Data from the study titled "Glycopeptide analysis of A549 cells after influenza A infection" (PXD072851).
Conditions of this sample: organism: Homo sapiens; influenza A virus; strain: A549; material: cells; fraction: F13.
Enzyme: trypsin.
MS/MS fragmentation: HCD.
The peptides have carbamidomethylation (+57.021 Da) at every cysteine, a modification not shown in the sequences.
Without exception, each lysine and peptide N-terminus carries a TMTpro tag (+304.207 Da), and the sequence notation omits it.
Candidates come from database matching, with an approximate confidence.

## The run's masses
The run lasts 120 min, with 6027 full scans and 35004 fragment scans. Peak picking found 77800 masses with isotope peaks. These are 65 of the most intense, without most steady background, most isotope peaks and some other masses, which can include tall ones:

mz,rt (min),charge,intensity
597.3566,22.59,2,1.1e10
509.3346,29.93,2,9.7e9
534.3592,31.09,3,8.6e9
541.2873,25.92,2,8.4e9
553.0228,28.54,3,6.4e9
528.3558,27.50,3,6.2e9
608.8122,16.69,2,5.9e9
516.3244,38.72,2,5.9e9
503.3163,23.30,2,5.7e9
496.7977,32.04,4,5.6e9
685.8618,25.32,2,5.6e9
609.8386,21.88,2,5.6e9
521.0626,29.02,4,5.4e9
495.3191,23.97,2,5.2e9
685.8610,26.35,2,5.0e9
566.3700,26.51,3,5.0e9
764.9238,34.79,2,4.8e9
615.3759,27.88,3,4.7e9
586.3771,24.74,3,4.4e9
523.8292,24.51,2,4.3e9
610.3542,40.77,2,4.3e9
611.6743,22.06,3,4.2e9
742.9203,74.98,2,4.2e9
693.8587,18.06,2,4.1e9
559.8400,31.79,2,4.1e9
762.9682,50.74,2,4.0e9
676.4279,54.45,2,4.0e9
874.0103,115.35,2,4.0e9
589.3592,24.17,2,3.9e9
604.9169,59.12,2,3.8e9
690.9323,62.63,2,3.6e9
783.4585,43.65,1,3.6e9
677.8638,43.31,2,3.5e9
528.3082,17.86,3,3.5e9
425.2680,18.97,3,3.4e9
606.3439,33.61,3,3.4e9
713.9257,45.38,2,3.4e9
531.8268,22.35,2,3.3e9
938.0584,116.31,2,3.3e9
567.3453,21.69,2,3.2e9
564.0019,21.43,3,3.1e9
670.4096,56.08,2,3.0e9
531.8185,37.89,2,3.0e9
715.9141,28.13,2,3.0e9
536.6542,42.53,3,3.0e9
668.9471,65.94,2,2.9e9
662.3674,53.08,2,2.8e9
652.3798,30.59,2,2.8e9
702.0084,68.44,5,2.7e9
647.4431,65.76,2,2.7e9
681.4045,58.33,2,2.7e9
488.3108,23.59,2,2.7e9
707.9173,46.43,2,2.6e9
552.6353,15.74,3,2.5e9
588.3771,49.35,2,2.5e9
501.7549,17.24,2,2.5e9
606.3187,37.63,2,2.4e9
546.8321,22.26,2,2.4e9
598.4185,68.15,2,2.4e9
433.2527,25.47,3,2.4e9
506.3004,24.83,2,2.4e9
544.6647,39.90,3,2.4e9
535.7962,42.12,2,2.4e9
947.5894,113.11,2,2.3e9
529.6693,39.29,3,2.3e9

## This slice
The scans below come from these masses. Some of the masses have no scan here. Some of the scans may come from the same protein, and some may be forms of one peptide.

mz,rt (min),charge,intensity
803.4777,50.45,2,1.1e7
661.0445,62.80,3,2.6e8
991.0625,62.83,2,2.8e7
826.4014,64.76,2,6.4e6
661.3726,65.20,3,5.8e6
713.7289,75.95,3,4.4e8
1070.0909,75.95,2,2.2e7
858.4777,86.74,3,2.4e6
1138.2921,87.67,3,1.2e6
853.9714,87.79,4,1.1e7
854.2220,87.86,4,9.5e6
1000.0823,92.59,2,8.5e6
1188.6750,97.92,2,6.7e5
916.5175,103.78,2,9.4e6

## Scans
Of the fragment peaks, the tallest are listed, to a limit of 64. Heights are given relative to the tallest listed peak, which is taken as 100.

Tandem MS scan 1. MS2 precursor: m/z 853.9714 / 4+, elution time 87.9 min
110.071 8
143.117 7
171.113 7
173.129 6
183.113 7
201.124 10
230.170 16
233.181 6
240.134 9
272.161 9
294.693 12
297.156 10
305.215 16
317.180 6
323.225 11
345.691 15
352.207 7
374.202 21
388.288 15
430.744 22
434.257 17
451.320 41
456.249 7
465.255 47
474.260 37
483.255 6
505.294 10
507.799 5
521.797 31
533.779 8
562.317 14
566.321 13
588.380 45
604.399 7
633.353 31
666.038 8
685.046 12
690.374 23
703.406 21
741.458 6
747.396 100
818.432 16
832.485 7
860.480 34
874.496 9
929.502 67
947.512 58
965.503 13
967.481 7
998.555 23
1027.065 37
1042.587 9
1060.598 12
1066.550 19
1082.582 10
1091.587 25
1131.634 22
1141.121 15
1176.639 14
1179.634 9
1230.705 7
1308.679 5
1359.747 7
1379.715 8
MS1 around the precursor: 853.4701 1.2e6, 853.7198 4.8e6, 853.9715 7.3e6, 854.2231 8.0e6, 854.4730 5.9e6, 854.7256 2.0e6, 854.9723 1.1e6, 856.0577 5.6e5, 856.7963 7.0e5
Peptide call: EAGAGGLSIAVEGPSKAEITFDDHK selected as M+1
Reliability: 99%
Protein: Filamin-B (FLNB, O75369)
Marked peaks: 110.07 immonium H; 143.12 GL-CO internal; 171.11 GL internal; 173.13 LS-CO internal; 183.11 LS-H2O internal; 201.12 LS internal; 272.16 SIA internal; 294.69 y2 2+; 305.22 cleaved tag; 352.21 y3 2+; 434.26 b1; 451.32 y1; 483.26 y5 2+; 505.29 b2; 533.78 y6 2+; 562.32 b3; 588.38 y2; 633.35 b4; 666.04 y12 3+; 685.05 y13 3+; 690.37 b5; 703.41 y3; 747.40 b6; 818.43 y4; 832.49 a7; 860.48 b7; 929.50 b8-H2O; 947.51 b8; 965.50 y5; 998.56 y12 2+; 1027.07 y13 2+; 1042.59 b9-H2O; 1060.60 b9; 1066.55 y6; 1082.58 y14-H2O 2+; 1091.59 y14 2+; 1131.63 b10; 1141.12 y15 2+; 1176.64 y16 2+; 1179.63 y7; 1230.71 b11; 1308.68 y8; 1359.75 b12; 1379.72 y9

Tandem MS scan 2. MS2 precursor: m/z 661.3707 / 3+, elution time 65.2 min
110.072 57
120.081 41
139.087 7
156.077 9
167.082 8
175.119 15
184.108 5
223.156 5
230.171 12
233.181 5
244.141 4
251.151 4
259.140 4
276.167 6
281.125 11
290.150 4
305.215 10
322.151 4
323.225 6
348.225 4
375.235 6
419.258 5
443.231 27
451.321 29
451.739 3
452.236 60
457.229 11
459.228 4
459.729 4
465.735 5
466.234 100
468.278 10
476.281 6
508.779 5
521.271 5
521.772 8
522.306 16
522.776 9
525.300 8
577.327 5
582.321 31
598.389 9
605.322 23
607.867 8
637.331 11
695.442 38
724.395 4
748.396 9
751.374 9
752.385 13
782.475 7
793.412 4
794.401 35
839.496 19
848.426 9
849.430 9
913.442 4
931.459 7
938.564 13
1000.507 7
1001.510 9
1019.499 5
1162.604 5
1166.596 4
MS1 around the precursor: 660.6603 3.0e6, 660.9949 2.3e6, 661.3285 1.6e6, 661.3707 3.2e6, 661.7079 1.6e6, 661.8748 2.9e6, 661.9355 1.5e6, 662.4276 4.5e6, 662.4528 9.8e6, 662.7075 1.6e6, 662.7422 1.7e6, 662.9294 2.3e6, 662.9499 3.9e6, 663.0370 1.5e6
Peptide call: YGGPN(+0.98)HIVGSPFK
Reliability: 98%
Protein: Filamin-B (FLNB, O75369)
Marked peaks: 110.07 immonium H; 120.08 immonium F; 223.16 HI-CO internal; 251.15 HI internal; 305.22 cleaved tag; 348.23 y3 2+; 451.32 y1; 457.23 b6-H2O 2+; 466.23 b6 2+; 468.28 b1; 522.78 b7 2+; 525.30 b2; 582.32 b3; 598.39 y2; 695.44 y3; 782.48 y4; 794.40 b5; 839.50 y5; 913.44 b6-H2O; 931.46 b6; 938.56 y6

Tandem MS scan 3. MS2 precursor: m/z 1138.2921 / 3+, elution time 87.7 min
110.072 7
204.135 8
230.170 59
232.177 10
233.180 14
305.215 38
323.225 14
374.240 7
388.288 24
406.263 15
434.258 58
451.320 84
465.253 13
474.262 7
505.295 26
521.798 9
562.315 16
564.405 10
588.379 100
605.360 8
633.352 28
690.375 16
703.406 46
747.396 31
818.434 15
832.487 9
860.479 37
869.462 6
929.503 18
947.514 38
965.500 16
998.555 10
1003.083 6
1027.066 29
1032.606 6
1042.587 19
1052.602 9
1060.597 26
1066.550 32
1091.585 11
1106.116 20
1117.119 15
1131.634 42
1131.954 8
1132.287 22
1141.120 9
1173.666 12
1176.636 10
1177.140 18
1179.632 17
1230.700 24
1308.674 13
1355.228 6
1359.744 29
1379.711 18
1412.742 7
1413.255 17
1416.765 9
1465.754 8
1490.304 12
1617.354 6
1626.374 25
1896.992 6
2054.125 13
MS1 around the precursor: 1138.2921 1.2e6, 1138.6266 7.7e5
Peptide call: EAGAGGLSIAVEGPSKAEITFDDHK selected as M+1
Reliability: 99%
Protein: Filamin-B (FLNB, O75369)
Marked peaks: 110.07 immonium H; 305.22 cleaved tag; 406.26 a1; 434.26 b1; 451.32 y1; 505.30 b2; 562.32 b3; 588.38 y2; 605.36 a4; 633.35 b4; 690.38 b5; 703.41 y3; 747.40 b6; 818.43 y4; 832.49 a7; 860.48 b7; 929.50 b8-H2O; 947.51 b8; 965.50 y5; 998.56 y12 2+; 1027.07 y13 2+; 1032.61 a9; 1042.59 b9-H2O; 1052.60 b17 2+; 1060.60 b9; 1066.55 y6; 1091.59 y14 2+; 1117.12 b18 2+; 1131.63 b10; 1131.95 parent-H2O 3+; 1132.29 parent-NH3 3+; 1141.12 y15 2+; 1173.67 b19 2+; 1176.64 y16 2+; 1177.14 y16 2+ isotope; 1179.63 y7; 1230.70 b11; 1308.67 y8; 1355.23 b22 2+; 1359.74 b12; 1379.71 y9; 1412.74 b23 2+; 1413.26 b23 2+ isotope; 1416.77 b13

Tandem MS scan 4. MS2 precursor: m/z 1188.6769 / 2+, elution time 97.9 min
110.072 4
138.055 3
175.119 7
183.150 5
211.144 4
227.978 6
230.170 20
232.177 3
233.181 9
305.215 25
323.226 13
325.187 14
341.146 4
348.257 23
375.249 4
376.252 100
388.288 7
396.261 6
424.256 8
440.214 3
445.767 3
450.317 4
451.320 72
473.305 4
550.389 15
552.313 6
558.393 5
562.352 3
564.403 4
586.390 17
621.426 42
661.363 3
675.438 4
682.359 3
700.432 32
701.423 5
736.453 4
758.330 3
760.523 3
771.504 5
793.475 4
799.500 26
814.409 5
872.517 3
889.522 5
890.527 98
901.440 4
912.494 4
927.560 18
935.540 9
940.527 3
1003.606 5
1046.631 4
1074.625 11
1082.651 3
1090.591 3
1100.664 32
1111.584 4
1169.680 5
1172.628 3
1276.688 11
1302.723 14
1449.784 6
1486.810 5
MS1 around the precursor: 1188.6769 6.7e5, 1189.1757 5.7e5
Peptide call: APLNVQFN(+0.98)SPLPGDAVK
Reliability: 98%
Protein: Filamin-B (FLNB, O75369)
Marked peaks: 183.15 PL-CO internal; 211.14 PL internal; 305.22 cleaved tag; 325.19 PLN internal; 341.15 PGDA internal; 348.26 a1; 376.25 b1; 424.26 PLNV internal; 440.21 PGDAV internal; 451.32 y1; 473.31 b2; 550.39 y2; 552.31 PLNVQ internal; 558.39 a3; 586.39 b3; 621.43 y3; 700.43 b4; 736.45 y4; 771.50 a5; 793.48 y5; 799.50 b5; 872.52 y6-H2O; 890.53 y6; 927.56 b6; 1003.61 y7; 1046.63 a7; 1074.63 b7; 1082.65 y8-H2O; 1100.66 y8; 1169.68 y9-H2O; 1172.63 b8-NH3; 1276.69 b9; 1302.72 y10; 1449.78 y11

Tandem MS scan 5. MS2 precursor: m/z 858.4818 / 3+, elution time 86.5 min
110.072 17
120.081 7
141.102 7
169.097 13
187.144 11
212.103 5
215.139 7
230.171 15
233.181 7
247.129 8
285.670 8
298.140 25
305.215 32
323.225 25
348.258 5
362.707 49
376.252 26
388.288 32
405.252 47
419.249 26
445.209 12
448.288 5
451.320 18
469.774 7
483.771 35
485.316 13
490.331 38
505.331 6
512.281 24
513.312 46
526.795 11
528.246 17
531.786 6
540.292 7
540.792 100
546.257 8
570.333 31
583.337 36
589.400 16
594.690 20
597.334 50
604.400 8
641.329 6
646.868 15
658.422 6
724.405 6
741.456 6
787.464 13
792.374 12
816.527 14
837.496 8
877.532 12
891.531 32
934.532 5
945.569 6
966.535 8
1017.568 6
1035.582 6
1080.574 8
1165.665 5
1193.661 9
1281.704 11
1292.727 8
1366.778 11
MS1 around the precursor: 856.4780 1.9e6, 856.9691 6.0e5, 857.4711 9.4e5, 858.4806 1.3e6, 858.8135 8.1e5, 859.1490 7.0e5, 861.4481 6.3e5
Peptide call: AHGPGLEGGLVGKPAEFTID
Reliability: 99%
Protein: Filamin-B (FLNB, O75369)
Marked peaks: 110.07 immonium H; 120.08 immonium F; 141.10 PA-CO internal; 169.10 PA internal; 187.14 TI-CO internal; 212.10 GPG internal; 215.14 TI internal; 247.13 y2; 285.67 b3 2+; 298.14 PAE internal; 305.22 cleaved tag; 348.26 a1; 362.71 b5 2+; 376.25 b1; 419.25 b6 2+; 445.21 PAEF internal; 483.77 b7 2+; 485.32 a2; 490.33 GK internal; 512.28 b8 2+; 513.31 b2; 531.79 b9-H2O 2+; 540.79 b9 2+; 546.26 PAEFT internal; 570.33 b3; 589.40 VGK internal; 597.33 b10 2+; 646.87 b11 2+; 658.42 GKPA internal; 724.41 b5; 792.37 y7; 837.50 b6; 891.53 b13 2+; 966.54 b7; 1080.57 b9; 1165.67 a10; 1193.66 b10; 1281.70 y9; 1292.73 b11

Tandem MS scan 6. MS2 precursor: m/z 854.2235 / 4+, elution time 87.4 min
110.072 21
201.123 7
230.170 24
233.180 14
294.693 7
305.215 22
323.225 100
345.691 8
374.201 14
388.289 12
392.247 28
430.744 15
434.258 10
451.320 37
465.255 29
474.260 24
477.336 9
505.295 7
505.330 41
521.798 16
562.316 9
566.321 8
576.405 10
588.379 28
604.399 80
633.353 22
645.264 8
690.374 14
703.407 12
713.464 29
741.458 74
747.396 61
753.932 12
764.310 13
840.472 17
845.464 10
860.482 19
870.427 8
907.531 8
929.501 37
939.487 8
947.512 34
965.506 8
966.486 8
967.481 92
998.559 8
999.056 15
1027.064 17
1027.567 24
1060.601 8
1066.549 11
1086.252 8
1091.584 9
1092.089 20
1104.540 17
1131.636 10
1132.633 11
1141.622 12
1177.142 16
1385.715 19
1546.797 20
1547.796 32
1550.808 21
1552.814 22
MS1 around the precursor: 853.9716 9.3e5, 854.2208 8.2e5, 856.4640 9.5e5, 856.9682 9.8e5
Peptide call: EAGAGGLSIAVEGPSKAEITFDDHK selected as M+2
Reliability: 99%
Protein: Filamin-B (FLNB, O75369)
Marked peaks: 110.07 immonium H; 294.69 y2 2+; 305.22 cleaved tag; 434.26 b1; 451.32 y1; 505.30 b2; 562.32 b3; 588.38 y2; 633.35 b4; 690.37 b5; 703.41 y3; 747.40 b6; 860.48 b7; 929.50 b8-H2O; 947.51 b8; 965.51 y5; 998.56 y12 2+; 999.06 y12 2+ isotope; 1027.06 y13 2+; 1027.57 y13 2+ isotope; 1060.60 b9; 1066.55 y6; 1091.58 y14 2+; 1092.09 y14 2+ isotope; 1131.64 b10; 1132.63 b10 isotope

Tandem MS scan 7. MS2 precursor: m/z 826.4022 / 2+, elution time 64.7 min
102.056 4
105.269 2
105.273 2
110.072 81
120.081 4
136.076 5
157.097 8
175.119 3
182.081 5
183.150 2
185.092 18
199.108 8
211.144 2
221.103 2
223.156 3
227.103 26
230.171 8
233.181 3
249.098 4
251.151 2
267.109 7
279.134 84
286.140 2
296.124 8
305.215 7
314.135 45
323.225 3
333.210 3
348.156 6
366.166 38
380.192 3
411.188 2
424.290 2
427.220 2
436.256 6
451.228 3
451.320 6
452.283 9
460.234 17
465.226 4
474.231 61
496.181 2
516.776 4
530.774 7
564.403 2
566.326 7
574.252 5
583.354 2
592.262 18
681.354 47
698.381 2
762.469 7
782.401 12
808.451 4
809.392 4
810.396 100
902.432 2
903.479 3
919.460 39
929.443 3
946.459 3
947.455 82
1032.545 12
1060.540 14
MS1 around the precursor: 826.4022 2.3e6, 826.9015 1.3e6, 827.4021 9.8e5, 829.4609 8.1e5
Peptide call: FNDEHIPESPY
Reliability: 99%
Protein: Filamin-B (FLNB, O75369)
Marked peaks: 102.06 immonium E; 110.07 immonium H; 120.08 immonium F; 136.08 immonium Y; 157.10 SP-CO internal; 182.08 y1; 183.15 IP-CO internal; 185.09 SP internal; 199.11 PE-CO internal; 211.14 IP internal; 223.16 HI-CO internal; 227.10 PE internal; 249.10 EH-H2O internal; 251.15 HI internal; 267.11 EH internal; 279.13 y2; 296.12 PES-H2O internal; 305.22 cleaved tag; 314.14 PES internal; 348.16 y3-H2O; 366.17 y3; 380.19 EHI internal; 411.19 PESP internal; 424.29 a1; 427.22 IPES internal; 452.28 b1; 465.23 b5-H2O 2+; 474.23 b5 2+; 496.18 NDEH internal; 530.77 b6 2+; 566.33 b2; 574.25 y5-H2O; 592.26 y5; 681.35 b3; 782.40 a4; 810.40 b4; 919.46 a5; 929.44 b5-H2O; 947.46 b5; 1032.55 a6; 1060.54 b6

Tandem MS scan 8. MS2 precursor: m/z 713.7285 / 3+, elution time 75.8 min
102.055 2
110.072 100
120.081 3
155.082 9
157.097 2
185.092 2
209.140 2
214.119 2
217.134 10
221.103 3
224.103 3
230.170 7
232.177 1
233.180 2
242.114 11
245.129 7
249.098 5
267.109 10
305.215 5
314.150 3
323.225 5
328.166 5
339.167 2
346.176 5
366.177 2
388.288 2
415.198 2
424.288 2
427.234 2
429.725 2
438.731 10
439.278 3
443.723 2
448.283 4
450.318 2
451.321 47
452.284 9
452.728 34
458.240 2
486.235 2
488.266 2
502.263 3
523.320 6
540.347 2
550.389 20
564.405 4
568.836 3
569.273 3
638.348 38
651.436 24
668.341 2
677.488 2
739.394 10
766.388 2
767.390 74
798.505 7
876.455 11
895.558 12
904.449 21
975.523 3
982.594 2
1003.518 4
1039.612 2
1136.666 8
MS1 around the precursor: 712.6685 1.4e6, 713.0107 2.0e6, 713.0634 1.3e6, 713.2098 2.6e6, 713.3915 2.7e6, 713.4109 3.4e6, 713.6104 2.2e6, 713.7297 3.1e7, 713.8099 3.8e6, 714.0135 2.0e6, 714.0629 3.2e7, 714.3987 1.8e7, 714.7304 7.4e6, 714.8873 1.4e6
Peptide call: FADEHVPGSPFTVK
Reliability: 99%
Protein: Filamin-B (FLNB, O75369)
Marked peaks: 102.06 immonium E; 110.07 immonium H; 120.08 immonium F; 155.08 PG internal; 157.10 SP-CO internal; 185.09 SP internal; 217.13 PF-CO internal; 224.10 PGS-H2O internal; 242.11 PGS internal; 245.13 PF internal; 249.10 EH-H2O internal; 267.11 EH internal; 305.22 cleaved tag; 328.17 PFT-H2O internal; 339.17 PGSP internal; 346.18 PFT internal; 366.18 EHV internal; 424.29 a1; 439.28 y5-H2O 2+; 443.72 b5-H2O 2+; 448.28 y5 2+; 451.32 y1; 452.28 b1; 452.73 b5 2+; 486.24 PGSPF internal; 502.26 b6 2+; 523.32 b2; 550.39 y2; 568.84 y8 2+; 638.35 b3; 651.44 y3; 739.39 a4; 767.39 b4; 798.51 y4; 876.46 a5; 895.56 y5; 904.45 b5; 975.52 a6; 982.59 y6; 1003.52 b6; 1039.61 y7; 1136.67 y8

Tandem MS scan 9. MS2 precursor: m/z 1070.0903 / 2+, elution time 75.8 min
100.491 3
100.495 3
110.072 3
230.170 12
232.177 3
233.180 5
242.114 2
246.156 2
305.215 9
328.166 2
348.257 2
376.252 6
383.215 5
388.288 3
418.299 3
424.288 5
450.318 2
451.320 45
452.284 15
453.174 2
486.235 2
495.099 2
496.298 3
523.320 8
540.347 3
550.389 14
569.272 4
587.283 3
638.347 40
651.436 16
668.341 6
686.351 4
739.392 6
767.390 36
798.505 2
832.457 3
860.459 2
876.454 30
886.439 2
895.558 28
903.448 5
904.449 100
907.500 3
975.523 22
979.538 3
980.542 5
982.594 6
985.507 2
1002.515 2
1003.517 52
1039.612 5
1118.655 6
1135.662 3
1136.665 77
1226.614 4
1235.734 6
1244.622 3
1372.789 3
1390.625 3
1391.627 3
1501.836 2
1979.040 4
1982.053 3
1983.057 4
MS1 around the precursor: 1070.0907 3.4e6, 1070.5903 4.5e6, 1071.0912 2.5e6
Same neutral mass as scan 8, at another charge and at about the same time. The peaks in common include scan 8's y1, y2, y3, y4, y5, y6, y7 and y8.
Peptide call: FADEHVPGSPFTVK
Reliability: 99%
Protein: Filamin-B (FLNB, O75369)
Marked peaks: 110.07 immonium H; 242.11 PGS internal; 305.22 cleaved tag; 424.29 a1; 451.32 y1; 452.28 b1; 453.17 ADEH internal; 486.24 PGSPF internal; 523.32 b2; 550.39 y2; 587.28 PGSPFT internal; 638.35 b3; 651.44 y3; 739.39 a4; 767.39 b4; 798.51 y4; 876.45 a5; 886.44 b5-H2O; 895.56 y5; 904.45 b5; 975.52 a6; 982.59 y6; 985.51 b6-H2O; 1003.52 b6; 1039.61 y7; 1118.66 y8-H2O; 1136.67 y8; 1226.61 b9-H2O; 1235.73 y9; 1244.62 b9; 1372.79 y10; 1501.84 y11

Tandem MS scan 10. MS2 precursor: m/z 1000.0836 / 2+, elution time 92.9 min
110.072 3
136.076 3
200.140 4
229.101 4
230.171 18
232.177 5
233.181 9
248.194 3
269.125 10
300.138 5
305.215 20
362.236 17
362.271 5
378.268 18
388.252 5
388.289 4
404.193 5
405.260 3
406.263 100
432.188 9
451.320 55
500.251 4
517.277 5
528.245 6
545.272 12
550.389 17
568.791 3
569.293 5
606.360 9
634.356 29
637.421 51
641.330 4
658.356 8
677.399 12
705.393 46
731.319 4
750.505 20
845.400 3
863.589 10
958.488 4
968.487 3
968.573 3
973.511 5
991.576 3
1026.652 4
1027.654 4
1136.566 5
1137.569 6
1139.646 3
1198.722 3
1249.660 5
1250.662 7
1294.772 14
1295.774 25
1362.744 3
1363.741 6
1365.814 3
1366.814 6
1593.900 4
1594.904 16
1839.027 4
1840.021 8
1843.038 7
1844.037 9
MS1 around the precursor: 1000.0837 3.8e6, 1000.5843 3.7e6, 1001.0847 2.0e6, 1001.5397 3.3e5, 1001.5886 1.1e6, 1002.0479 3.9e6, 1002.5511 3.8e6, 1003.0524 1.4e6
Peptide call: TPMAPGNYLISVK
Reliability: 99%
Protein: Filamin-B (FLNB, O75369)
Marked peaks: 136.08 immonium Y; 229.10 PM internal; 269.13 PGN internal; 300.14 PMA internal; 305.22 cleaved tag; 378.27 a1; 406.26 b1; 432.19 PGNY internal; 451.32 y1; 545.27 PGNYL internal; 550.39 y2; 606.36 a3; 634.36 b3; 637.42 y3; 658.36 PGNYLI internal; 677.40 a4; 705.39 b4; 750.51 y4; 863.59 y5; 973.51 b7; 991.58 parent-NH3 2+; 1026.65 y6; 1027.65 y6 isotope; 1136.57 b8; 1137.57 b8 isotope; 1249.66 b9; 1250.66 b9 isotope; 1294.77 y9; 1362.74 b10; 1365.81 y10; 1593.90 y12

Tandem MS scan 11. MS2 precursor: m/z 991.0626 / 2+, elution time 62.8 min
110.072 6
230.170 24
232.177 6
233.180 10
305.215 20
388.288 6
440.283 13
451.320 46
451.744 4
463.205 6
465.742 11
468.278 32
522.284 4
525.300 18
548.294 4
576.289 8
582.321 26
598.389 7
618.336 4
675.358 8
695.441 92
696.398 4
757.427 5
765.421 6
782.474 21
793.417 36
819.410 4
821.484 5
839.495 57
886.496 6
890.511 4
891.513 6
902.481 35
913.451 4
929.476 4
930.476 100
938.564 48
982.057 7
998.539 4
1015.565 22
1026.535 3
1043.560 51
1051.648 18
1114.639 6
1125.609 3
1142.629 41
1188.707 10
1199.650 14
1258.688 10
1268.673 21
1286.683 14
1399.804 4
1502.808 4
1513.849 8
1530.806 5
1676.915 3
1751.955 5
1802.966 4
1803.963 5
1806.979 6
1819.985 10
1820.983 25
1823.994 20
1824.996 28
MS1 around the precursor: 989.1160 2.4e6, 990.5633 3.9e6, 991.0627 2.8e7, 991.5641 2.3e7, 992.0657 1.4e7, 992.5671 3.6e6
Relative to scan 2, this peptide measures about 0.98 Da lighter. Shared peaks include that scan's b2, b3, y1, y2, y3, y4, y5 and y6. Shifted by that mass, divided by the ion's charge: that scan's b5 to 793.42, b6 to 930.48, b6 2+ to 465.74, b7 2+ to 522.28.
Peptide call: YGGPNHIVGSPFK
Reliability: 99%
Protein: Filamin-B (FLNB, O75369)
Marked peaks: 110.07 immonium H; 305.22 cleaved tag; 440.28 a1; 451.32 y1; 465.74 b6 2+; 468.28 b1; 522.28 b7 2+; 525.30 b2; 582.32 b3; 598.39 y2; 618.34 PNHIVG internal; 695.44 y3; 757.43 y12 2+; 765.42 a5; 782.47 y4; 793.42 b5; 821.48 y5-H2O; 839.50 y5; 902.48 a6; 913.45 b6-NH3; 930.48 b6; 938.56 y6; 982.06 parent-H2O 2+; 1015.57 a7; 1026.54 b7-NH3; 1043.56 b7; 1051.65 y7; 1114.64 a8; 1125.61 b8-NH3; 1142.63 b8; 1188.71 y8; 1199.65 b9; 1258.69 a10; 1268.67 b10-H2O; 1286.68 b10; 1399.80 y10; 1502.81 a12; 1513.85 y12; 1530.81 b12

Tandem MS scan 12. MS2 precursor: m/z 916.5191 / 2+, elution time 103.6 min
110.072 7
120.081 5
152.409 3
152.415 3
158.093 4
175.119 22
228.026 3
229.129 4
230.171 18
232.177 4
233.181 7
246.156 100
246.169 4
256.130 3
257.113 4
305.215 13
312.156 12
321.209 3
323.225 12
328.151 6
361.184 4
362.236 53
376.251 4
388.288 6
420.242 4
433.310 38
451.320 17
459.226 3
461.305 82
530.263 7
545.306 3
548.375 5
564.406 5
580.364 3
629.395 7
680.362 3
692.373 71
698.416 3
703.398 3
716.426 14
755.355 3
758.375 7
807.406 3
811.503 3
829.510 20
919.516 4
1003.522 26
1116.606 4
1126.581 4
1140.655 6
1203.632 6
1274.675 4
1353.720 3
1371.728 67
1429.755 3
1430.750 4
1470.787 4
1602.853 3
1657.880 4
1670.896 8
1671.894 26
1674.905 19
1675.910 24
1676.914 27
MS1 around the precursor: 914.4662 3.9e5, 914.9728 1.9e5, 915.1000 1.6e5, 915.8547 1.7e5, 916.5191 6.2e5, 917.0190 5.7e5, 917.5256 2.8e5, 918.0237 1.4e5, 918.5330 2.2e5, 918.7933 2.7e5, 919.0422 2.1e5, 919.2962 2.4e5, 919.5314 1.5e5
Peptide call: GVPASLPVDFAIDAR
Reliability: 99%
Protein: Filamin-B (FLNB, O75369)
Marked peaks: 120.08 immonium F; 158.09 y1-NH3; 175.12 y1; 229.13 y2-NH3; 246.16 y2; 256.13 PAS internal; 305.22 cleaved tag; 312.16 PVD internal; 361.18 y3; 362.24 b1; 433.31 a2; 459.23 PVDF internal; 461.31 b2; 530.26 PVDFA internal; 545.31 y5; 629.40 b4; 692.37 y6; 698.42 b5-H2O; 716.43 b5; 807.41 y7; 811.50 b6-H2O; 829.51 b6; 1003.52 y9; 1116.61 y10; 1140.66 b9; 1203.63 y11; 1274.68 y12; 1353.72 y13-H2O; 1371.73 y13; 1470.79 y14

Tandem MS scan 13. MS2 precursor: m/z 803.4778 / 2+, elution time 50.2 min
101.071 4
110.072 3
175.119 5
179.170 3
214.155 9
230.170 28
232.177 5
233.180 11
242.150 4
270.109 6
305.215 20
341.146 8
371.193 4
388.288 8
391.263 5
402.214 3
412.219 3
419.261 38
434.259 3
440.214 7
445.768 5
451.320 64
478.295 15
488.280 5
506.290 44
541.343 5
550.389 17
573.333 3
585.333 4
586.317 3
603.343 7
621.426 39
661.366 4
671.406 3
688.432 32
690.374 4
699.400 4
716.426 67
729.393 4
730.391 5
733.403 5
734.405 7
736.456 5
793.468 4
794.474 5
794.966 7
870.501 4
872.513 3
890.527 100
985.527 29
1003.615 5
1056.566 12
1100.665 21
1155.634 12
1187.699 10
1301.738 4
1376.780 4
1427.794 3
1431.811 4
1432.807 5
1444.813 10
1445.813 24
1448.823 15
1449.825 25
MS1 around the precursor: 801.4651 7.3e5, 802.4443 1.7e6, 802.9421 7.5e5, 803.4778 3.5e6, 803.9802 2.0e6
Compared with scan 4, this peptide measures about 770.40 Da lighter. The peaks in common include scan 4's y1, y2, y3, y4, y5, y6, y7 and y8. Moved by the same mass: scan 4's b9 to 506.29 (b2 here).
Peptide call: NSPLPGDAVK
Reliability: 99%
Protein: Filamin-B (FLNB, O75369)
Marked peaks: 270.11 PGD internal; 305.22 cleaved tag; 341.15 PGDA internal; 391.26 a1; 419.26 b1; 440.21 PGDAV internal; 445.77 y6 2+; 451.32 y1; 478.30 a2; 488.28 b2-H2O; 506.29 b2; 550.39 y2; 585.33 b3-H2O; 586.32 b3-NH3; 603.34 b3; 621.43 y3; 688.43 a4; 699.40 b4-NH3; 716.43 b4; 736.46 y4; 793.47 y5; 794.47 parent-H2O 2+; 794.97 parent-NH3 2+; 870.50 b6; 872.51 y6-H2O; 890.53 y6; 985.53 b7; 1003.62 y7; 1056.57 b8; 1100.67 y8; 1155.63 b9; 1187.70 y9

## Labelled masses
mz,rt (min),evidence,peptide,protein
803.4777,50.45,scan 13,NSPLPGDAVK,FLNB
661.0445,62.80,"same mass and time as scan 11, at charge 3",YGGPNHIVGSPFK,FLNB
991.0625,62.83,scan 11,YGGPNHIVGSPFK,FLNB
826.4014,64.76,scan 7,FNDEHIPESPY,FLNB
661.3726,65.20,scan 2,YGGPN(+0.98)HIVGSPFK,FLNB
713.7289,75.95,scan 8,FADEHVPGSPFTVK,FLNB
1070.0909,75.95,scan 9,FADEHVPGSPFTVK,FLNB
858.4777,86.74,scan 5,AHGPGLEGGLVGKPAEFTID,FLNB
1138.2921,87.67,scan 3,EAGAGGLSIAVEGPSKAEITFDDHK selected as M+1,FLNB
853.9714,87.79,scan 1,EAGAGGLSIAVEGPSKAEITFDDHK selected as M+1,FLNB
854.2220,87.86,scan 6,EAGAGGLSIAVEGPSKAEITFDDHK selected as M+2,FLNB
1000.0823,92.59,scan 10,TPMAPGNYLISVK,FLNB
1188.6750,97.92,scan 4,APLNVQFN(+0.98)SPLPGDAVK,FLNB
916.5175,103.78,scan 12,GVPASLPVDFAIDAR,FLNB

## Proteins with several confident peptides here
- Scans 1, 2, 3, 4, 5, 6, 7, 8, 9, 10, 11, 12 and 13: 9 peptides of Filamin-B (FLNB, O75369). These scans cover residues 878-894, 1045-1064, 1531-1545, 2075-2088, 2220-2244, 2266-2276 and 2443-2468 of its 2602 residues.